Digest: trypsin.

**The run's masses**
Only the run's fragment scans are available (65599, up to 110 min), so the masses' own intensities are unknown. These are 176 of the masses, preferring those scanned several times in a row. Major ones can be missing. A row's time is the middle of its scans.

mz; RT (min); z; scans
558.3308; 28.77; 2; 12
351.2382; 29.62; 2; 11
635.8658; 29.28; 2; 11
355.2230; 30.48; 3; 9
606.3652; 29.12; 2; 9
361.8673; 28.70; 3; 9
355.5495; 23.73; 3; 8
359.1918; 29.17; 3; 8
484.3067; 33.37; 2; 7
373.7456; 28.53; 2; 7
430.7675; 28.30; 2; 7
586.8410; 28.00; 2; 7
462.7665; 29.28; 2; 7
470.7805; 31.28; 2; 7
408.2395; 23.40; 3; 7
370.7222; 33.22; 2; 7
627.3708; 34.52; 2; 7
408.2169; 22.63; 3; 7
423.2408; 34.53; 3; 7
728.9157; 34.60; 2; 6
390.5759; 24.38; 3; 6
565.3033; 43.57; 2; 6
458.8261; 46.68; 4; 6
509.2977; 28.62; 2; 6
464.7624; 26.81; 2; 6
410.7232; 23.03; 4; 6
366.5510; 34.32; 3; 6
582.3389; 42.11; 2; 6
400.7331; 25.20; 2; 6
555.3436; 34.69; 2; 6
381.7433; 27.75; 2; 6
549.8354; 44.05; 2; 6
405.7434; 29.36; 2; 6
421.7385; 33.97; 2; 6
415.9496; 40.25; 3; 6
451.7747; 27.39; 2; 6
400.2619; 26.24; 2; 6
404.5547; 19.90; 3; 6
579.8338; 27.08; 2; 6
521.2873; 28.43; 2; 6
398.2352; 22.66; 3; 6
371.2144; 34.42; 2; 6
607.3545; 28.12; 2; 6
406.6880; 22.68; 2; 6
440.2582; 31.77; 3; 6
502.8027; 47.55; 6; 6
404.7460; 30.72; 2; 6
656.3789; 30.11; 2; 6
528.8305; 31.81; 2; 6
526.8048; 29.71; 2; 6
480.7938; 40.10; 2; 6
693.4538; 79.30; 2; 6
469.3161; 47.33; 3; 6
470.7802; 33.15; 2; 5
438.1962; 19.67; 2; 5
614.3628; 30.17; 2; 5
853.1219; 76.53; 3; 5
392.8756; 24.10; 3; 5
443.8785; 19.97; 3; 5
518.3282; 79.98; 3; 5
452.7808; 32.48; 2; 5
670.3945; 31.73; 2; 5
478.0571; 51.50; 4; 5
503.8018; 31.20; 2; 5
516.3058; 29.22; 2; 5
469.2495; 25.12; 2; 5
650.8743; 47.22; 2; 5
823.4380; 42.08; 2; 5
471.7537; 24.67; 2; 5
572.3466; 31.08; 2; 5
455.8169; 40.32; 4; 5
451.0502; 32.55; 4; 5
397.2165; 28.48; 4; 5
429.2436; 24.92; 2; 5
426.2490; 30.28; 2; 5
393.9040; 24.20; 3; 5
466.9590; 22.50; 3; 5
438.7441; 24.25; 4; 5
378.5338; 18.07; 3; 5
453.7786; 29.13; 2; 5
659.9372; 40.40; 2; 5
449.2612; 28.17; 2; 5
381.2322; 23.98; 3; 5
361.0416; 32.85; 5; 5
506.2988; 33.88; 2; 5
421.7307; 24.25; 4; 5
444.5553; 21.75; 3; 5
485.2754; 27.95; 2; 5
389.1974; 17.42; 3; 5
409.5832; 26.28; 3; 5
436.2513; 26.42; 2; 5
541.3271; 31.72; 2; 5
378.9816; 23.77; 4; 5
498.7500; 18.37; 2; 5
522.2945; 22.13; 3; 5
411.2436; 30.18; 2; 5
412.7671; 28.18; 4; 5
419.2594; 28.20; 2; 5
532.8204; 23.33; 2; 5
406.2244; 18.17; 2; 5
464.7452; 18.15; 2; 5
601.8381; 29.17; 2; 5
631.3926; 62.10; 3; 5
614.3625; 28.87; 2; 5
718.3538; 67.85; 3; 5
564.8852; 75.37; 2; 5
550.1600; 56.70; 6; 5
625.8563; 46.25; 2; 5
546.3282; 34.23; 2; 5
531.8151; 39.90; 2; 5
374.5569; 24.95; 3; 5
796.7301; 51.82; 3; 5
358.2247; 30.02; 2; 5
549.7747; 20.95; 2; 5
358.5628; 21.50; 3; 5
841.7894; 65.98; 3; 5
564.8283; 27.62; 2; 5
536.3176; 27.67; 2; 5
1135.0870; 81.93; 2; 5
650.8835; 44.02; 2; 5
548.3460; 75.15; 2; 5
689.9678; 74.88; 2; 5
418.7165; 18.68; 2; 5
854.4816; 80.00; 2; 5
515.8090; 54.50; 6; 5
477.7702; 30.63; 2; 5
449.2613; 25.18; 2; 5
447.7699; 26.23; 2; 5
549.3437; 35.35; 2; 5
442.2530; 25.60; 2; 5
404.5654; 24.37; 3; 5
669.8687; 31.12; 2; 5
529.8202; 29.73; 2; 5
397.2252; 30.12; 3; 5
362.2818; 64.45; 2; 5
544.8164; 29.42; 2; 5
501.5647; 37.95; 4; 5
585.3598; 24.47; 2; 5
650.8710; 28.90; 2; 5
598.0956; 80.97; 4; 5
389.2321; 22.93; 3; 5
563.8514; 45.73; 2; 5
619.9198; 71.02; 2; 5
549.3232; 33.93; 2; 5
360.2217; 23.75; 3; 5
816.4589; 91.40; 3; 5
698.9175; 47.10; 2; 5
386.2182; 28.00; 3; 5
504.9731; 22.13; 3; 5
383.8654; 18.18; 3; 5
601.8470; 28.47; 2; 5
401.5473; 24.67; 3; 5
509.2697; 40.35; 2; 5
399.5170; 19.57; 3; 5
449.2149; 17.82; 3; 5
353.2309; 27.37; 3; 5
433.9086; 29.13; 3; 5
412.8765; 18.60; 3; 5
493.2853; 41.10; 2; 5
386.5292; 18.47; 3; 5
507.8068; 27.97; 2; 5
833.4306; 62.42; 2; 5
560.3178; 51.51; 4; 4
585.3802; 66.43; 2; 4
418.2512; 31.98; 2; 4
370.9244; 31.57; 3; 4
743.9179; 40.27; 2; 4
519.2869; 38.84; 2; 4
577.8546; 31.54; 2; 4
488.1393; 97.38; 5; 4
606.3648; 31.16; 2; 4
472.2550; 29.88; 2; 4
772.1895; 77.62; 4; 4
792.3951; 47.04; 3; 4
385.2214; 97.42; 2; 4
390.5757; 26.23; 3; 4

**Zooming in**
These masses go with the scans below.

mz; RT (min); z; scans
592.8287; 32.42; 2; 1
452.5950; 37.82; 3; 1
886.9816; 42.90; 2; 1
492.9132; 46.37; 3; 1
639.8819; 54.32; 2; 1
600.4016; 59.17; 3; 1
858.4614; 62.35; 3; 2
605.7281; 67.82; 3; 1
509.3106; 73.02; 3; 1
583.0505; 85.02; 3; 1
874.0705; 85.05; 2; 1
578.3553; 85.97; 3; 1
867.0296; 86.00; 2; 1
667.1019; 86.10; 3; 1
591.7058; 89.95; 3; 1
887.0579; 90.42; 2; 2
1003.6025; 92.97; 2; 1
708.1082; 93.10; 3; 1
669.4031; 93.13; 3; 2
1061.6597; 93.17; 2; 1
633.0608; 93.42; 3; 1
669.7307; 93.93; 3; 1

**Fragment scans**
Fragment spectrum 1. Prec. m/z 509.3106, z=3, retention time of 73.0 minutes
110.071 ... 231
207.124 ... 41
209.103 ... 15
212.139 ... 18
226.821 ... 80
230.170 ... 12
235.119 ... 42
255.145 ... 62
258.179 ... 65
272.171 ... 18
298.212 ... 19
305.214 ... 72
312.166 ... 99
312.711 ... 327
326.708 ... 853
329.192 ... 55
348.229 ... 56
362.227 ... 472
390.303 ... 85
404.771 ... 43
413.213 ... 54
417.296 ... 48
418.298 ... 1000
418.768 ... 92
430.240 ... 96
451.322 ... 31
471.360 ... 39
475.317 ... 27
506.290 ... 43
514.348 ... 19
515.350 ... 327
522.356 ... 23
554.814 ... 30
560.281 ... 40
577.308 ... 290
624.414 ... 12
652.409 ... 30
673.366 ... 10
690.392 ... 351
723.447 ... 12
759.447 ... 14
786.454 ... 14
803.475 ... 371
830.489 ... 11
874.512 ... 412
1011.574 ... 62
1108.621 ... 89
First choice: (tmtpro)-LPHALLFTGPR
Estimated probability: 0.99
Next best: none
Fragment ions:
y2+: 272.171
y3+: 329.192
y4+: 430.240
y5+: 577.308
y6+: 690.392
y7+: 803.475
y8+: 874.512
y9+: 1011.574
y9++: 506.290
y10+: 1108.621
y10++: 554.814
b1+: 418.298
b2+: 515.350
b3+: 652.409
b3++: 326.708
b4+: 723.447
b4++: 362.227
b5++: 418.768
y2-NH3+: 255.145
y3-NH3+: 312.166
y4-NH3+: 413.213
y5-NH3+: 560.281
y6-NH3+: 673.366
y7-NH3+: 786.454
a1+: 390.303
a3+: 624.414
int. PH-CO: 207.124
int. HA: 209.103
int. PH: 235.119
int. ALL: 298.212
Imm-H: 110.071
tag ion: 305.214

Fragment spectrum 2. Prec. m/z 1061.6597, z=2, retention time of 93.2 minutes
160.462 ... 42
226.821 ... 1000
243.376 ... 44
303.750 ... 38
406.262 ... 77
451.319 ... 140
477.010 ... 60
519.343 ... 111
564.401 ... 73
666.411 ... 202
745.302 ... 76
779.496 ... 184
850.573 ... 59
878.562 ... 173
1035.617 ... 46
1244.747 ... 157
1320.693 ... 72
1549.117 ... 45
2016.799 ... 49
First choice: (tmtpro)-TLFLVPLGNADLLK(tmtpro)
Estimated probability: 0.99
Next best: none
Fragment ions:
y1+: 451.319
y2+: 564.401
y9+: 1244.747
b1+: 406.262
b2+: 519.343
b3+: 666.411
b4+: 779.496
b5+: 878.562
a5+: 850.573

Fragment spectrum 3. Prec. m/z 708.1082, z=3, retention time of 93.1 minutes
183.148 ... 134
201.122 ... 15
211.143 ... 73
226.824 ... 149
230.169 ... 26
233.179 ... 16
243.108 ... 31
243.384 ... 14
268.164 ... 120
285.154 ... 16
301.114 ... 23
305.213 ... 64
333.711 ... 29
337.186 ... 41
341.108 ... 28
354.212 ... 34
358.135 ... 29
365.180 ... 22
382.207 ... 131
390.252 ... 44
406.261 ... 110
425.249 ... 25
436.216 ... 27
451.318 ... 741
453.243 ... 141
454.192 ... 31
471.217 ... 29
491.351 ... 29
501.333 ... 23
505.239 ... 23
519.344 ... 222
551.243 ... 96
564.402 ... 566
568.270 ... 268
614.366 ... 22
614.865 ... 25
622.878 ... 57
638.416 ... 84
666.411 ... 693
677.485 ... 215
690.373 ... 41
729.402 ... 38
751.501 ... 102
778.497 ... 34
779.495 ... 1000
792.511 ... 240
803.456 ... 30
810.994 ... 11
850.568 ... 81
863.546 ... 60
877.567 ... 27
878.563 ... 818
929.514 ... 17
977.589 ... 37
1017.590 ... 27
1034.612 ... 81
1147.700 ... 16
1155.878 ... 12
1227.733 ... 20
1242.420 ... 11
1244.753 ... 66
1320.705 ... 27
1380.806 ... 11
Same neutral mass as scan 2, in a different charge state and at about the same time. Recurring here: that scan's b1+, b2+, b3+, b4+, b5+, y1+, y2+ and y9+.
First choice: (tmtpro)-TLFLVPLGNADLLK(tmtpro)
Estimated probability: 0.99
Next best: none
Fragment ions:
y1+: 451.318
y2+: 564.402
y3+: 677.485
y4+: 792.511
y5+: 863.546
y6+: 977.589
y7+: 1034.612
y8+: 1147.700
y9+: 1244.753
y9++: 622.878
b1+: 406.261
b2+: 519.344
b3+: 666.411
b4+: 779.495
b5+: 878.563
y7-NH3+: 1017.590
y9-NH3++: 614.366
b2-H2O+: 501.333
a2+: 491.351
a3+: 638.416
a4+: 751.501
a5+: 850.568
int. PL-CO: 183.148
int. PL: 211.143
int. GNA: 243.108
int. PLG: 268.164
int. LGN: 285.154
int. NAD: 301.114
int. GNAD: 358.135
int. PLGN: 382.207
int. PLGNA: 453.243
int. PLGNAD: 568.270
tag ion: 305.213
y9-NH3++ isotope: 614.865

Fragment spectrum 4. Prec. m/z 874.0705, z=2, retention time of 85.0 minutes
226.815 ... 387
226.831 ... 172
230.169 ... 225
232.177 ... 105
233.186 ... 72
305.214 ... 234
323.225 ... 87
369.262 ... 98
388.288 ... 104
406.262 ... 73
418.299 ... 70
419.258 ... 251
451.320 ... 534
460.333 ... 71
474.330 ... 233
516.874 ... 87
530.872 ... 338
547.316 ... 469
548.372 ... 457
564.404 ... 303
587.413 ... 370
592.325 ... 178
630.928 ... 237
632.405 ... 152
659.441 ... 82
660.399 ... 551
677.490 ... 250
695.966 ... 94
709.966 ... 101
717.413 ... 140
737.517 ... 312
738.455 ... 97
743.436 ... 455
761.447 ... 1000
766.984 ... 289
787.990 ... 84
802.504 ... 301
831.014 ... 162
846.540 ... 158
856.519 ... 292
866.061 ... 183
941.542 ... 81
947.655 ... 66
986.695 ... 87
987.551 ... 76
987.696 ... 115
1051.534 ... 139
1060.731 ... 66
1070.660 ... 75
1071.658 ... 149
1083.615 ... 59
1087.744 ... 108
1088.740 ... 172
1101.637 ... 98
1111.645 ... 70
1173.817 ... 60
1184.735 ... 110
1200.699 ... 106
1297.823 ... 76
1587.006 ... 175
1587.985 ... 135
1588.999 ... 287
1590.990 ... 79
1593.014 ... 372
First choice: (tmtpro)-NQITLPVILK(tmtpro)
Estimated probability: 0.99
Next best: none
Fragment ions:
y1+: 451.320
y2+: 564.404
y3+: 677.490
y6+: 986.695
y7+: 1087.744
b1+: 419.258
b2+: 547.316
b3+: 660.399
b4+: 761.447
b7+: 1070.660
b4-H2O+: 743.436
b5-H2O+: 856.519
a3+: 632.405
tag ion: 305.214

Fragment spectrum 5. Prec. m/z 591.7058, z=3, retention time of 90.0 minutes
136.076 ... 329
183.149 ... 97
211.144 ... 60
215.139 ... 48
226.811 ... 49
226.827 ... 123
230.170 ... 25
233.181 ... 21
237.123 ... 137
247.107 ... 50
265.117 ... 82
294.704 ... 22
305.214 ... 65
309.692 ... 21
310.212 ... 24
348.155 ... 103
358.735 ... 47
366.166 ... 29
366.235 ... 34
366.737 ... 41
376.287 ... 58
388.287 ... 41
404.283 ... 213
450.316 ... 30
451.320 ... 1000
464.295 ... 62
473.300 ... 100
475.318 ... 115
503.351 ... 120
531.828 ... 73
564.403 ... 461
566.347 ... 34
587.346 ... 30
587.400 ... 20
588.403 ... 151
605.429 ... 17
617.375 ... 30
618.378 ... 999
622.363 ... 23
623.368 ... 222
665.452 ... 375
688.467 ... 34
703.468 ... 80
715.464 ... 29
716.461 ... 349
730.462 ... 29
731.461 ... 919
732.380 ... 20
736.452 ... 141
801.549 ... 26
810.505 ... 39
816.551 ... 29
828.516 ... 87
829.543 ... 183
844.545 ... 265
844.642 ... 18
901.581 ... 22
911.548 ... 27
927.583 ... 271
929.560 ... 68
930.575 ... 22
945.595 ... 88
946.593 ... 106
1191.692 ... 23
First choice: (tmtpro)-VVDLLTYTIK(tmtpro)
Estimated probability: 0.99
Next best: none
Fragment ions:
y1+: 451.320
y2+: 564.403
y3+: 665.452
y4+: 828.516
y5+: 929.560
b1+: 404.283
b2+: 503.351
b3+: 618.378
b4+: 731.461
b5+: 844.545
b6+: 945.595
y4-H2O+: 810.505
y5-H2O+: 911.548
b6-H2O+: 927.583
b8-H2O+: 1191.692
a1+: 376.287
a4+: 703.468
a5+: 816.551
int. LT: 215.139
int. TY-CO: 237.123
int. TY-H2O: 247.107
int. TY: 265.117
int. TYT-H2O: 348.155
int. TYT: 366.166
Imm-Y: 136.076
tag ion: 305.214
Probably mixed in: (tmtpro)-GLLQLPILGDK(tmtpro) (3+, m/z 592.38): b2+ 475.318, y2+ 566.347, b3+ 588.403, y3+ 623.368, b4+ 716.461, y4+ 736.452, b5+ 829.543, y6+ 946.593

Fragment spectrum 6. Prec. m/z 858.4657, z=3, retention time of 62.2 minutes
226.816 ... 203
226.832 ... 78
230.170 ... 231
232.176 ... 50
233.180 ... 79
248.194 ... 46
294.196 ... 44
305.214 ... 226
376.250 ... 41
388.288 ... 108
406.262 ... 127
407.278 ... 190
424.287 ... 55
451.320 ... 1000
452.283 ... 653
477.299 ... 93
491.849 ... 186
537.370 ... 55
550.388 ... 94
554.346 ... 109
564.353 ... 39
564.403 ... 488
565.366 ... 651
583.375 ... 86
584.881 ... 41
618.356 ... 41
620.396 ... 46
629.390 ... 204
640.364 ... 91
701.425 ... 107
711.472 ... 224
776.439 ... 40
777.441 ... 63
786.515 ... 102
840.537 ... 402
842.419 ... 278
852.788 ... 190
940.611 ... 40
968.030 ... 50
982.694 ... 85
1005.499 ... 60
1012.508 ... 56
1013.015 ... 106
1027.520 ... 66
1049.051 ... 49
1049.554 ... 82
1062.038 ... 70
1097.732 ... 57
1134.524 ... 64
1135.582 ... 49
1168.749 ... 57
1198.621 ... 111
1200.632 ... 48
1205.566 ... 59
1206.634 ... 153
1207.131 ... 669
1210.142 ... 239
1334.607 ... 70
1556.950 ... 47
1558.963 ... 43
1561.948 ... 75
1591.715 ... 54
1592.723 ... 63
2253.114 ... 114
First choice: (tmtpro)-TAYSDYEAEAADK(tmtpro)VK(tmtpro)
Estimated probability: 0.99
Next best: none
Fragment ions:
y1+: 451.320
y2+: 550.388
y3+: 982.694
y3++: 491.849
y4+: 1097.732
y5+: 1168.749
y5++: 584.881
y6++: 620.396
y13++: 1049.051
b1+: 406.262
b2+: 477.299
b3+: 640.364
b5+: 842.419
b6+: 1005.499
b7+: 1134.524
b8+: 1205.566
b9+: 1334.607
b12+: 1591.715
b13++: 1012.508
b14++: 1062.038
y9-NH3++: 776.439
prec-NH3+++: 852.788
tag ion: 305.214
b13++ isotope: 1013.015
y13++ isotope: 1049.554
b12+ isotope: 1592.723

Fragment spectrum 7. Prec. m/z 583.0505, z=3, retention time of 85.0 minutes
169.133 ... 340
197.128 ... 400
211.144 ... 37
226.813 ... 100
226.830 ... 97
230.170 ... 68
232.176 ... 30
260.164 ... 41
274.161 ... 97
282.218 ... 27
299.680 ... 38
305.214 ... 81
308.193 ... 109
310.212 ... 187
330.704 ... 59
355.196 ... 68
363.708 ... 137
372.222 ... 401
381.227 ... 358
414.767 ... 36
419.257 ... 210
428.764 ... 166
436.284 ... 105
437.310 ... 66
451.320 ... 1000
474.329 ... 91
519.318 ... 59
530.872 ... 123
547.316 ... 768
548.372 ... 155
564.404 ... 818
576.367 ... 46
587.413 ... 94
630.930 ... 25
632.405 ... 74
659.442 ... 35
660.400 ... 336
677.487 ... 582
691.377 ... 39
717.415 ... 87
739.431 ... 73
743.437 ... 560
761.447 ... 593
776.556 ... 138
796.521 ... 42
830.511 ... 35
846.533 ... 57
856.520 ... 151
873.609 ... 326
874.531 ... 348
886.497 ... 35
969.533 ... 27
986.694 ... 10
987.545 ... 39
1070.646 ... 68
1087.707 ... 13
The same neutral mass as scan 4, at another charge and at about the same time. Shared peaks include scan 4's b2+, b3+, b4+, b7+, y1+, y2+, y3+ and y6+.
First choice: (tmtpro)-NQITLPVILK(tmtpro)
Estimated probability: 0.99
Next best: none
Fragment ions:
y1+: 451.320
y2+: 564.404
y3+: 677.487
y4+: 776.556
y5+: 873.609
y5++: 437.310
y6+: 986.694
b1+: 419.257
b2+: 547.316
b3+: 660.400
b4+: 761.447
b5+: 874.531
b7+: 1070.646
b4-H2O+: 743.437
b5-H2O+: 856.520
a2+: 519.318
a3+: 632.405
a5+: 846.533
int. PV-CO: 169.133
int. PV: 197.128
int. LP: 211.144
int. LPV: 310.212
tag ion: 305.214

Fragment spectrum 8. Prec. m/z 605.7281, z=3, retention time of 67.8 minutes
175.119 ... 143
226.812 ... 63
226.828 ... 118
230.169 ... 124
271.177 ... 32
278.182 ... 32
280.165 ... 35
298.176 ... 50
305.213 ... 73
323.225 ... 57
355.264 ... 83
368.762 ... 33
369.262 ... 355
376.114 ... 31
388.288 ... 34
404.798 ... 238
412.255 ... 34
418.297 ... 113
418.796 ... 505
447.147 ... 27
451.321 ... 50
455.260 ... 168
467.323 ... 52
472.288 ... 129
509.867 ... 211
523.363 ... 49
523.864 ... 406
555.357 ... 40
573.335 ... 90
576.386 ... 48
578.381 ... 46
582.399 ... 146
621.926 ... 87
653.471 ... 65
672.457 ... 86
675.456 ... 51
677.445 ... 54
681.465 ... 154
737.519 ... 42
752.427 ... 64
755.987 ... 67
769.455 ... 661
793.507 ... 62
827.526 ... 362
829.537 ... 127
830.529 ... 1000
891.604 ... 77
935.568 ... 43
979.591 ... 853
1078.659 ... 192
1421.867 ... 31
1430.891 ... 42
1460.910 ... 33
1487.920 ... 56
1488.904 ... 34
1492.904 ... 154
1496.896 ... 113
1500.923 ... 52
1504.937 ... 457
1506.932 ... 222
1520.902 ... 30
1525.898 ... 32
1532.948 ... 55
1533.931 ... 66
First choice: (tmtpro)-K(tmtpro)VPLPVTPSLR
Estimated probability: 0.99
Next best: none
Fragment ions:
y1+: 175.119
y4+: 472.288
y5+: 573.335
y7+: 769.455
y9+: 979.591
y10+: 1078.659
b1+: 737.519
b1++: 369.262
b2++: 418.796
b3++: 467.323
b4++: 523.864
b6++: 621.926
y2-NH3+: 271.177
y4-NH3+: 455.260
y7-NH3+: 752.427
int. PVT-H2O: 280.165
int. PVT: 298.176
tag ion: 305.213

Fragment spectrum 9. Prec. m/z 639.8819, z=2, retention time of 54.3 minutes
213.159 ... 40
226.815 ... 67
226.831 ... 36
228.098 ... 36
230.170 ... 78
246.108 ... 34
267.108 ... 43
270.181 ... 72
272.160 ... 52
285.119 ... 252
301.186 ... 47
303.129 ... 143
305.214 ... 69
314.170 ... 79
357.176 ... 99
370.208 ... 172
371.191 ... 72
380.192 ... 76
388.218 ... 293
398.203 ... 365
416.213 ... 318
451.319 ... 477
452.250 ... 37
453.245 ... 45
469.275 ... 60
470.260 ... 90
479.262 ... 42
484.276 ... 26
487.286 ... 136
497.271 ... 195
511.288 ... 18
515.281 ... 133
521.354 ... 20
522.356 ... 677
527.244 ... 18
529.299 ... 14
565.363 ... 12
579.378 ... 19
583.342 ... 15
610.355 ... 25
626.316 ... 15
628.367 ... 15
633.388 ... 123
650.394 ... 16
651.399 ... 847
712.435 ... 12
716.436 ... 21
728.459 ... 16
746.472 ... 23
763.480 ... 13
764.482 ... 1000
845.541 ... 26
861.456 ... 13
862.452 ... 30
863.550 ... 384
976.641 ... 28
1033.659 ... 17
First choice: SGTGLVIEAK(tmtpro)
Estimated probability: 0.70
Next best: SGTGIVIEAK(tmtpro) 0.25
Mass alone cannot separate the I and L versions.
Fragment ions (top candidate):
y1+: 451.319
y2+: 522.356
y3+: 651.399
y4+: 764.482
y5+: 863.550
y6+: 976.641
y7+: 1033.659
b3+: 246.108
b4+: 303.129
b5+: 416.213
b6+: 515.281
b7+: 628.367
y3-H2O+: 633.388
y4-H2O+: 746.472
y5-H2O+: 845.541
b3-H2O+: 228.098
b4-H2O+: 285.119
b5-H2O+: 398.203
b6-H2O+: 497.271
b7-H2O+: 610.355
a5+: 388.218
a6+: 487.286
int. LV: 213.159
int. GLV: 270.181
int. TGL: 272.160
int. IEA: 314.170
tag ion: 305.214

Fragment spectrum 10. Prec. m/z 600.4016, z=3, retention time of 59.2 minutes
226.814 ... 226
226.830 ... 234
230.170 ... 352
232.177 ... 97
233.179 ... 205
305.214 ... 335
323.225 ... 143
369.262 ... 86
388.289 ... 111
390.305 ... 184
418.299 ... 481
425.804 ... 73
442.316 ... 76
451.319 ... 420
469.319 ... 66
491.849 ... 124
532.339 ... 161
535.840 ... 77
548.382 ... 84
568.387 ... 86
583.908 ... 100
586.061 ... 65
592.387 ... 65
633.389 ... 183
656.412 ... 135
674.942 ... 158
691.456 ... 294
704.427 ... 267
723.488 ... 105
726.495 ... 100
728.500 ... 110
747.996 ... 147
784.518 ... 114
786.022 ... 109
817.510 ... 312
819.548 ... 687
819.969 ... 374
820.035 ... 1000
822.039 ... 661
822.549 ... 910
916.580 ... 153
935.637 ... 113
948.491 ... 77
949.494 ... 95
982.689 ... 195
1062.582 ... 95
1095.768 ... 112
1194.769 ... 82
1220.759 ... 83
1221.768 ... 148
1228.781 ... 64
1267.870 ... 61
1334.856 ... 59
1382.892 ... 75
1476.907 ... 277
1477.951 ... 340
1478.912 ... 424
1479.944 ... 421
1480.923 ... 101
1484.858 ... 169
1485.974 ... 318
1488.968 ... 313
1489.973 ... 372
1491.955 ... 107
First choice: (tmtpro)-INTAIVK(tmtpro)K(tmtpro)
Estimated probability: 0.99
Next best: none
Fragment ions:
y1+: 451.319
y2++: 442.316
y3+: 982.689
y3++: 491.849
y4+: 1095.768
y4++: 548.382
y5++: 583.908
y6+: 1267.870
y7++: 691.456
b1+: 418.299
b2+: 532.339
b3+: 633.389
b4+: 704.427
b5+: 817.510
b6+: 916.580
b7++: 674.942
a1+: 390.305
tag ion: 305.214

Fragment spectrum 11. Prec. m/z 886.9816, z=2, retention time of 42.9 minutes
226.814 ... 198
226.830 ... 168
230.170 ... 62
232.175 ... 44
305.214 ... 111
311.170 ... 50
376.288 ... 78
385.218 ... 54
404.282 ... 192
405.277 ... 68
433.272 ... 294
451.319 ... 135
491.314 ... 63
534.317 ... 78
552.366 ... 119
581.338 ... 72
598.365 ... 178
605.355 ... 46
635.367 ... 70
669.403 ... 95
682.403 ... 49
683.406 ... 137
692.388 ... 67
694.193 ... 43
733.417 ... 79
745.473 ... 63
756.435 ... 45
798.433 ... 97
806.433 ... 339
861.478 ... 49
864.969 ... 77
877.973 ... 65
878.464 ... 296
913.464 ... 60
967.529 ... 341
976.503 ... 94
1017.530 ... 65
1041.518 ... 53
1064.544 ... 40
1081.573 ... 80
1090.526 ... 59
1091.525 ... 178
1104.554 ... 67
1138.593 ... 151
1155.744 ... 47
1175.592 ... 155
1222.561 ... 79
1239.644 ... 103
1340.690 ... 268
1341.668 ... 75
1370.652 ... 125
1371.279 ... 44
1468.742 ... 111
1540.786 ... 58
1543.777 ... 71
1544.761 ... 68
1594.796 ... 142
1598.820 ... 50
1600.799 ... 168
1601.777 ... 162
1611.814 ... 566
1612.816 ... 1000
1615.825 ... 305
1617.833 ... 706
First choice: (tmtpro)-QTTGNPNSAPVNLR
Estimated probability: 0.99
Next best: none
Fragment ions:
y5+: 598.365
y6+: 669.403
y7+: 756.435
y9+: 967.529
y10+: 1081.573
y11+: 1138.593
y12+: 1239.644
y13+: 1340.690
b1+: 433.272
b2+: 534.317
b3+: 635.367
b4+: 692.388
b5+: 806.433
b7+: 1017.530
b8+: 1104.554
b9+: 1175.592
y3-NH3+: 385.218
y5-NH3+: 581.338
y10-NH3+: 1064.544
b12-NH3+: 1468.742
a1+: 405.277
prec-H2O++: 877.973
prec-NH3++: 878.464
int. PVN: 311.170
tag ion: 305.214

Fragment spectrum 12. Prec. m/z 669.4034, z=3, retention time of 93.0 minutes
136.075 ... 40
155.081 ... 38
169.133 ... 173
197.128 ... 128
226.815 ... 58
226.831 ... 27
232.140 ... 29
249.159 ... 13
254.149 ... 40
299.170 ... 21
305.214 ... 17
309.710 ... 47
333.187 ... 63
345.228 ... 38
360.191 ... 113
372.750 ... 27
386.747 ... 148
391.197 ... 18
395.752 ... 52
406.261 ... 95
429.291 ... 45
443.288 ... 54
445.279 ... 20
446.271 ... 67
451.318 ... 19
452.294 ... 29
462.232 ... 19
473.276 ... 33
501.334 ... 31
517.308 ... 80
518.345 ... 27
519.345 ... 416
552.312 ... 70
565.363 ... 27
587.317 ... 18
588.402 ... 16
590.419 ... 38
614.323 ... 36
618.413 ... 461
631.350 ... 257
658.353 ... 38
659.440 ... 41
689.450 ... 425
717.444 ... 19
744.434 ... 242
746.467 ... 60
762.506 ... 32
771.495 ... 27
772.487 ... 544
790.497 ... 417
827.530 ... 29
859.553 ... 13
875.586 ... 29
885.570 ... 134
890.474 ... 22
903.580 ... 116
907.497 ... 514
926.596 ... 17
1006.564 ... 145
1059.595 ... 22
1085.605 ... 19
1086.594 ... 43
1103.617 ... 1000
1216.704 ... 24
First choice: (tmtpro)-TLVATLPVYLNALTGR
Estimated probability: 0.99
Next best: none
Fragment ions:
y2+: 232.140
y3+: 333.187
y4+: 446.271
y5+: 517.308
y6+: 631.350
y7+: 744.434
y8+: 907.497
y9+: 1006.564
y10+: 1103.617
y10++: 552.312
y11+: 1216.704
b1+: 406.261
b2+: 519.345
b3+: 618.413
b4+: 689.450
b5+: 790.497
b6+: 903.580
y6-NH3+: 614.323
y8-NH3+: 890.474
y10-H2O+: 1085.605
y10-NH3+: 1086.594
b2-H2O+: 501.334
b5-H2O+: 772.487
b6-H2O+: 885.570
a3+: 590.419
a5+: 762.506
a6+: 875.586
int. PV-CO: 169.133
int. PV: 197.128
int. LNA: 299.170
int. PVY: 360.191
int. YLN: 391.197
int. YLNA: 462.232
int. LPVY: 473.276
int. PVYLN: 587.317
int. PVYLNA: 658.353
Imm-Y: 136.075
tag ion: 305.214
Probably mixed in: (tmtpro)-LGIAPAVISAFVNK(tmtpro) (3+, m/z 670.09): y1+ 451.318, y2+ 565.363, b3+ 588.402, b4+ 659.440, b6+ 827.530, b7+ 926.596

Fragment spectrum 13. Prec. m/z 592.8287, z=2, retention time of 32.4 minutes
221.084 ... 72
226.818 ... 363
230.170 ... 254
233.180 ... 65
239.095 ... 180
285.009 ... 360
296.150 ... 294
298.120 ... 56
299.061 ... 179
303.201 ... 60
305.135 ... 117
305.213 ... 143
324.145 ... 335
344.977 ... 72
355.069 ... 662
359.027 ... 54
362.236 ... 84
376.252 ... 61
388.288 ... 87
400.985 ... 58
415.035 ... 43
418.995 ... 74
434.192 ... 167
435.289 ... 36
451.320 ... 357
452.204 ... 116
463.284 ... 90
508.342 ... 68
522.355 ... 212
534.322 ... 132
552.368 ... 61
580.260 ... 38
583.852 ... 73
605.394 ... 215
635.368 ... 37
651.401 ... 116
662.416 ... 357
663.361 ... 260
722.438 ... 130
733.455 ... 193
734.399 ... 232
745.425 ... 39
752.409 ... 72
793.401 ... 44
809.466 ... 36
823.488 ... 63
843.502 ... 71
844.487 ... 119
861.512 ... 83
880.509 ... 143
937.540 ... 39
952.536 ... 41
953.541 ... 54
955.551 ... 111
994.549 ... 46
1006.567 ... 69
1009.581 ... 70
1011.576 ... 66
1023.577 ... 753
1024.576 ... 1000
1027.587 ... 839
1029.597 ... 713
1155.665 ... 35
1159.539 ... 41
First choice: HWQAGPGK(tmtpro)
Estimated probability: 0.99
Next best: none
Fragment ions:
y1+: 451.320
y2+: 508.342
y3+: 605.394
y4+: 662.416
y5+: 733.455
y6+: 861.512
b2+: 324.145
b3+: 452.204
b5+: 580.260
y6-NH3+: 844.487
b3-H2O+: 434.192
a2+: 296.150
tag ion: 305.213

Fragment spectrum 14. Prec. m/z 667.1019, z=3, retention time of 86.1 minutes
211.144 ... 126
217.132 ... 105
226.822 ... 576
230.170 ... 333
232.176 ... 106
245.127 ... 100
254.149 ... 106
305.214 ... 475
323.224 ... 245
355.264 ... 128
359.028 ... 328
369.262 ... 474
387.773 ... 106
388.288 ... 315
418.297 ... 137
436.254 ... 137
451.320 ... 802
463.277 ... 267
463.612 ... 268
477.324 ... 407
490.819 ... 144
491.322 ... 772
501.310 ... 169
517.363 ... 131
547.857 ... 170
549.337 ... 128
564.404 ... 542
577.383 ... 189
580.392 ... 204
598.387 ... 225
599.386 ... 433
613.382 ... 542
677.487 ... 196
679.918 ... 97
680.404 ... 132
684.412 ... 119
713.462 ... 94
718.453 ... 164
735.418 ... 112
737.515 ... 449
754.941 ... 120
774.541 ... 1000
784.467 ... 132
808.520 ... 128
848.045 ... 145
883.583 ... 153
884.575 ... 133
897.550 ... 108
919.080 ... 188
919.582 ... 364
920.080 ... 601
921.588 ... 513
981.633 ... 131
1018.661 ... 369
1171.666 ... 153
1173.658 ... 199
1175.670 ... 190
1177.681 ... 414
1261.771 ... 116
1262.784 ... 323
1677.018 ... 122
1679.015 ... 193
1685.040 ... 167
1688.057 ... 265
First choice: (tmtpro)-K(tmtpro)PFPFPLLK(tmtpro)
Estimated probability: 0.99
Next best: none
Fragment ions:
y1+: 451.320
y2+: 564.404
y3+: 677.487
y4+: 774.541
y4++: 387.773
y6+: 1018.661
y8+: 1262.784
b1+: 737.515
b1++: 369.262
b3+: 981.633
b3++: 491.322
b5++: 613.382
b7++: 718.453
tag ion: 305.214

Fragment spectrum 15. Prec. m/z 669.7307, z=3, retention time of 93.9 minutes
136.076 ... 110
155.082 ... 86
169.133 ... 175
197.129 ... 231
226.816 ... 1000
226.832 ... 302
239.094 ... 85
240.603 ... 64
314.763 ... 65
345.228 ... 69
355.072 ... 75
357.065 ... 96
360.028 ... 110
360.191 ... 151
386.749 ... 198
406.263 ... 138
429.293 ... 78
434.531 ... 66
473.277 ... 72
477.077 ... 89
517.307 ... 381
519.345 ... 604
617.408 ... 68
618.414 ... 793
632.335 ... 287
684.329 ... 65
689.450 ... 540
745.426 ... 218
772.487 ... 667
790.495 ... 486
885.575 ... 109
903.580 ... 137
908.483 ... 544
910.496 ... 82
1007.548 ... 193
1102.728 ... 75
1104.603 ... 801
Relative to scan 12, the neutral mass is about 0.98 Da heavier. Recurring here: that scan's b1+, b2+, b3+, b4+, b5+, b6+ and y5+. Shifted by that mass: that scan's y6+ to 632.335, y7+ to 745.426, y8+ to 908.483, y9+ to 1007.548, y10+ to 1104.603.
First choice: (tmtpro)-TLVATLPVYLN(deam)ALTGR
Estimated probability: 0.99
Next best: none
Fragment ions:
y5+: 517.307
y6+: 632.335
y7+: 745.426
y8+: 908.483
y9+: 1007.548
y10+: 1104.603
b1+: 406.263
b2+: 519.345
b3+: 618.414
b4+: 689.450
b5+: 790.495
b6+: 903.580
b5-H2O+: 772.487
b6-H2O+: 885.575
int. PV-CO: 169.133
int. PV: 197.129
int. PVY: 360.191
int. LPVY: 473.277
Imm-Y: 136.076

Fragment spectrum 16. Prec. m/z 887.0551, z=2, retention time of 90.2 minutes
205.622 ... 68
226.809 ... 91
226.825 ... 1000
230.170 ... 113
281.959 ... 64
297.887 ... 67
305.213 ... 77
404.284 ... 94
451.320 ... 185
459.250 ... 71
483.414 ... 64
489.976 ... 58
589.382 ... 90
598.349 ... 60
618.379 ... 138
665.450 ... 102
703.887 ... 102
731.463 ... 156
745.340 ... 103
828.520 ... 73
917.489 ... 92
Same neutral mass as scan 5, in a different charge state and at about the same time. Shared peaks include scan 5's b1+, b3+, b4+, y1+, y3+ and y4+.
First choice: (tmtpro)-VVDLLTYTIK(tmtpro)
Estimated probability: 0.99
Next best: none
Fragment ions:
y1+: 451.320
y3+: 665.450
y4+: 828.520
b1+: 404.284
b3+: 618.379
b4+: 731.463
tag ion: 305.213

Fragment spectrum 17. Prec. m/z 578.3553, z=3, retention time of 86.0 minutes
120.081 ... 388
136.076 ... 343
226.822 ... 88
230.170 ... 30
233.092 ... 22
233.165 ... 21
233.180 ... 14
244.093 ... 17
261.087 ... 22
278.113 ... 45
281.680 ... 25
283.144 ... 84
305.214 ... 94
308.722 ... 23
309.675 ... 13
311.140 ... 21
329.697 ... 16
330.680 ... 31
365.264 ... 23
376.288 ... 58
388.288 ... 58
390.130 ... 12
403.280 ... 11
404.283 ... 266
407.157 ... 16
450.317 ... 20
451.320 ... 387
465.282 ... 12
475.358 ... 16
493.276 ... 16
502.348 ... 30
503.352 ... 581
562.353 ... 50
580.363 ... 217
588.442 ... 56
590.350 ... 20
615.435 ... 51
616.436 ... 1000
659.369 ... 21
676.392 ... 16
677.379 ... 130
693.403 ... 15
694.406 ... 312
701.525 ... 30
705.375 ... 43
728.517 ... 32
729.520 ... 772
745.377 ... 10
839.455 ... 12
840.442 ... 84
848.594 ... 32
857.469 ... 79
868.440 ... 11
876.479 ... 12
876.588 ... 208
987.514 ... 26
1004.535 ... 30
First choice: (tmtpro)-VVILFYNEK(tmtpro)
Estimated probability: 0.99
Next best: none
Fragment ions:
y1+: 451.320
y2+: 580.363
y3+: 694.406
y4+: 857.469
y5+: 1004.535
b1+: 404.283
b2+: 503.352
b3+: 616.436
b4+: 729.520
b5+: 876.588
y2-H2O+: 562.353
y2-H2O++: 281.680
y3-H2O+: 676.392
y3-NH3+: 677.379
y4-H2O+: 839.455
y4-NH3+: 840.442
y5-NH3+: 987.514
a1+: 376.288
a2+: 475.358
a3+: 588.442
a4+: 701.525
a5+: 848.594
int. NE: 244.093
int. YN: 278.113
int. FY-CO: 283.144
int. FY: 311.140
int. YNE: 407.157
Imm-F: 120.081
Imm-Y: 136.076
tag ion: 305.214

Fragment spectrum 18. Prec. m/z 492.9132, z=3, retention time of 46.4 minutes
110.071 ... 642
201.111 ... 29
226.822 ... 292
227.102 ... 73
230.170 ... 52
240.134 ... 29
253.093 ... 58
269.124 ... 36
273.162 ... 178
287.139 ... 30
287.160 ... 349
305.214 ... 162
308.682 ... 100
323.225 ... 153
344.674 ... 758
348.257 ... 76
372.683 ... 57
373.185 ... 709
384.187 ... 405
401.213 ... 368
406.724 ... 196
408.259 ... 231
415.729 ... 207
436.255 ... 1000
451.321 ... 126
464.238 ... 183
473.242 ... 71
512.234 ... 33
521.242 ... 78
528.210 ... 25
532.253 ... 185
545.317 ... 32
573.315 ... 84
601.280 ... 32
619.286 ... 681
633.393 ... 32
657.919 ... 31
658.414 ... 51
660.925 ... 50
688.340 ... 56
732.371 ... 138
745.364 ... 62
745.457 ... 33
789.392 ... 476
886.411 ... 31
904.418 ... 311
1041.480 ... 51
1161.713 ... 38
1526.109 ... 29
First choice: (tmtpro)-MHDGLSMPER
Estimated probability: 0.99
Next best: none
Fragment ions:
y3+: 401.213
y3++: 201.111
y4+: 532.253
y5+: 619.286
y6+: 732.371
y7+: 789.392
y8+: 904.418
y9+: 1041.480
y9++: 521.242
b1+: 436.255
b2+: 573.315
b2++: 287.160
b3+: 688.340
b3++: 344.674
b4+: 745.364
b4++: 373.185
b6++: 473.242
y3-NH3+: 384.187
y5-H2O+: 601.280
y8-H2O+: 886.411
y9-H2O++: 512.234
b6-H2O++: 464.238
a1+: 408.259
a2+: 545.317
int. PE: 227.102
int. HD: 253.093
Imm-H: 110.071
tag ion: 305.214

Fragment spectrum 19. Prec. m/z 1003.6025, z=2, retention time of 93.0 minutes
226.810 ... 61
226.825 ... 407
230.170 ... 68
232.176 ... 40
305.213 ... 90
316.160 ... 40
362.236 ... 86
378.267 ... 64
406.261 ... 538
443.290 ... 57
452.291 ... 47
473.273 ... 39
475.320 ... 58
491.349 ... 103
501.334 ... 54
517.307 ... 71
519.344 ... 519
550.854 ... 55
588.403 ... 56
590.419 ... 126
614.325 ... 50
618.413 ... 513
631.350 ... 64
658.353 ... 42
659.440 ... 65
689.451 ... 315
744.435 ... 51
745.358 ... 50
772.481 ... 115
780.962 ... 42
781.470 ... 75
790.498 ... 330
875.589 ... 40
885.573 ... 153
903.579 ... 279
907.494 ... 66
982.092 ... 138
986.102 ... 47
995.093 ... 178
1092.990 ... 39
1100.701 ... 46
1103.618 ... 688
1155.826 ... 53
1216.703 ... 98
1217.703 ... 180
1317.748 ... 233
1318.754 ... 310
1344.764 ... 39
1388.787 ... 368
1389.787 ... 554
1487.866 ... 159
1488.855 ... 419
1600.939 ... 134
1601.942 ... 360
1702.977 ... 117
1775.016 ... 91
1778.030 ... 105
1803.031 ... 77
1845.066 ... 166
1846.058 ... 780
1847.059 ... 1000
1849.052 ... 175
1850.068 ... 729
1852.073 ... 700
Same neutral mass as scan 12, at another charge and at about the same time. The peaks in common include scan 12's b5+, b6+, y5+, y6+, y7+, y8+, y10+ and y11+.
First choice: (tmtpro)-TLVATLPVYLNALTGR
Estimated probability: 0.99
Next best: none
Fragment ions:
y5+: 517.307
y6+: 631.350
y7+: 744.435
y8+: 907.494
y10+: 1103.618
y11+: 1216.703
y12+: 1317.748
y13+: 1388.787
y14+: 1487.866
y15+: 1600.939
b1+: 406.261
b2+: 519.344
b3+: 618.413
b4+: 689.451
b5+: 790.498
b6+: 903.579
y3-NH3+: 316.160
y6-NH3+: 614.325
b2-H2O+: 501.334
b5-H2O+: 772.481
b6-H2O+: 885.573
a1+: 378.267
a2+: 491.349
a3+: 590.419
a6+: 875.589
prec-NH3++: 995.093
int. LPVY: 473.273
int. PVYLNA: 658.353
tag ion: 305.213
y12+ isotope: 1318.754
y13+ isotope: 1389.787

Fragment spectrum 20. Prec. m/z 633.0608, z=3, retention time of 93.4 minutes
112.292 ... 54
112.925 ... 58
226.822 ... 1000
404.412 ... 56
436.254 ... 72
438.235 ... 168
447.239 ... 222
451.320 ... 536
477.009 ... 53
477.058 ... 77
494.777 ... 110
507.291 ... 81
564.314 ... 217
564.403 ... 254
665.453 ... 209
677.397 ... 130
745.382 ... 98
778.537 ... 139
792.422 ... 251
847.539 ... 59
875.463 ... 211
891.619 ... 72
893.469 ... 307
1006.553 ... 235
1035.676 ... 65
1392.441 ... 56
First choice: (tmtpro)-MAGLDTLLLTIK(tmtpro)
Estimated probability: 0.99
Next best: none
Fragment ions:
y1+: 451.320
y2+: 564.403
y3+: 665.453
y4+: 778.537
y5+: 891.619
b1+: 436.254
b2+: 507.291
b3+: 564.314
b4+: 677.397
b5+: 792.422
b6+: 893.469
b7+: 1006.553
b6-H2O+: 875.463

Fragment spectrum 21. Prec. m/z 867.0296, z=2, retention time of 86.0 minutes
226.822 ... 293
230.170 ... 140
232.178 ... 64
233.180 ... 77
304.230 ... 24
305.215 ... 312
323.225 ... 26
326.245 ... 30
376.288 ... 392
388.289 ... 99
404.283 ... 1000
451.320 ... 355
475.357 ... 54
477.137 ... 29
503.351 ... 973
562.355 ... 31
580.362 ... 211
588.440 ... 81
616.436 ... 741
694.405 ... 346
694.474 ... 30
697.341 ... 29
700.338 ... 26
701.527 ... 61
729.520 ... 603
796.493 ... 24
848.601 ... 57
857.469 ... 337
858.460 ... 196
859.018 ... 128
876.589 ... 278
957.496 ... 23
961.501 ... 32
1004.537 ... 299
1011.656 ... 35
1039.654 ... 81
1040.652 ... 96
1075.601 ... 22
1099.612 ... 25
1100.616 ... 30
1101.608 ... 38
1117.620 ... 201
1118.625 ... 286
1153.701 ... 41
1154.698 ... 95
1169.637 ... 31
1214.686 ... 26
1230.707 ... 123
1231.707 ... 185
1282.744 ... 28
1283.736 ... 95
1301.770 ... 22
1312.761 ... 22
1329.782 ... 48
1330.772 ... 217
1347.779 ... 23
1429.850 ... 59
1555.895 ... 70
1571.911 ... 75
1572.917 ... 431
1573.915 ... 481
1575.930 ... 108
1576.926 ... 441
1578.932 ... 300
Same neutral mass as scan 17, at another charge and at about the same time. Shared peaks include that scan's b3+, b4+, b5+, y1+, y2+, y3+, y4+ and y5+.
First choice: (tmtpro)-VVILFYNEK(tmtpro)
Estimated probability: 0.99
Next best: none
Fragment ions:
y1+: 451.320
y2+: 580.362
y3+: 694.405
y4+: 857.469
y5+: 1004.537
y6+: 1117.620
y7+: 1230.707
y8+: 1329.782
b1+: 404.283
b2+: 503.351
b3+: 616.436
b4+: 729.520
b5+: 876.589
b6+: 1039.654
b7+: 1153.701
b8+: 1282.744
y2-H2O+: 562.355
y6-H2O+: 1099.612
a1+: 376.288
a2+: 475.357
a3+: 588.440
a4+: 701.527
a6+: 1011.656
int. VIL: 326.245
tag ion: 305.215
b6+ isotope: 1040.652
y6-H2O+ isotope: 1100.616
y7+ isotope: 1231.707

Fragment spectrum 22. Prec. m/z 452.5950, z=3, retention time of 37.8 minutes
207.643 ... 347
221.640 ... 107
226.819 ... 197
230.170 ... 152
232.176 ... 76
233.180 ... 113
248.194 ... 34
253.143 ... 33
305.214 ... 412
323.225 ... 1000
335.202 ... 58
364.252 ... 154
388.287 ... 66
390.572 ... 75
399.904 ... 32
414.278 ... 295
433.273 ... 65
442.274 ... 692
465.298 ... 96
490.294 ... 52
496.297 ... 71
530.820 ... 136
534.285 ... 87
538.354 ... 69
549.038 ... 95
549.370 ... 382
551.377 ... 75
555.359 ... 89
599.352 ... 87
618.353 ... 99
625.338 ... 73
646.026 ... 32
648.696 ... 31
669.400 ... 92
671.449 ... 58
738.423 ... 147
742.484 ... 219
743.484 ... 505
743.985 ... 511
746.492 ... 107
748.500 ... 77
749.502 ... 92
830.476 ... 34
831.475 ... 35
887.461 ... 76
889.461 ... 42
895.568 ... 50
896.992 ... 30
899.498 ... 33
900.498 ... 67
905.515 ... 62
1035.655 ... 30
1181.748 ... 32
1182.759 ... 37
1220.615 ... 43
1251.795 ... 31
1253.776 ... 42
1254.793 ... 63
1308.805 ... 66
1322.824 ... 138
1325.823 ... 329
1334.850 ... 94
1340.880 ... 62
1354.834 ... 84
First choice: (tmtpro)-QGQIELAHR
Estimated probability: 0.50
Next best: something else 0.50
Fragment ions:
y4+: 496.297
y5+: 625.338
y6+: 738.423
b1+: 433.273
b2+: 490.294
b3+: 618.353
tag ion: 305.214

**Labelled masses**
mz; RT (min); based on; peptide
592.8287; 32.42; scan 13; HWQAGPGK(tmtpro)
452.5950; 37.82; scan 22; (tmtpro)-QGQIELAHR (uncertain)
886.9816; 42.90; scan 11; (tmtpro)-QTTGNPNSAPVNLR
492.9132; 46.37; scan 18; (tmtpro)-MHDGLSMPER
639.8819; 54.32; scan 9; SGTGLVIEAK(tmtpro) (I or L uncertain)
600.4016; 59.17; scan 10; (tmtpro)-INTAIVK(tmtpro)K(tmtpro)
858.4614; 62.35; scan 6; (tmtpro)-TAYSDYEAEAADK(tmtpro)VK(tmtpro)
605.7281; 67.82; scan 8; (tmtpro)-K(tmtpro)VPLPVTPSLR
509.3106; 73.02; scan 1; (tmtpro)-LPHALLFTGPR
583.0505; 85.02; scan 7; (tmtpro)-NQITLPVILK(tmtpro)
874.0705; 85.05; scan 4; (tmtpro)-NQITLPVILK(tmtpro)
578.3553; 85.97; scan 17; (tmtpro)-VVILFYNEK(tmtpro)
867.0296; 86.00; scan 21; (tmtpro)-VVILFYNEK(tmtpro)
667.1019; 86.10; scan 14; (tmtpro)-K(tmtpro)PFPFPLLK(tmtpro)
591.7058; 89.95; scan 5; (tmtpro)-VVDLLTYTIK(tmtpro)
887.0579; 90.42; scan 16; (tmtpro)-VVDLLTYTIK(tmtpro)
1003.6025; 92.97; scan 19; (tmtpro)-TLVATLPVYLNALTGR
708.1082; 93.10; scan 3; (tmtpro)-TLFLVPLGNADLLK(tmtpro)
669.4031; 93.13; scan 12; (tmtpro)-TLVATLPVYLNALTGR
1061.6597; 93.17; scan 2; (tmtpro)-TLFLVPLGNADLLK(tmtpro)
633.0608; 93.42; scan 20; (tmtpro)-MAGLDTLLLTIK(tmtpro)
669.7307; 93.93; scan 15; (tmtpro)-TLVATLPVYLN(deam)ALTGR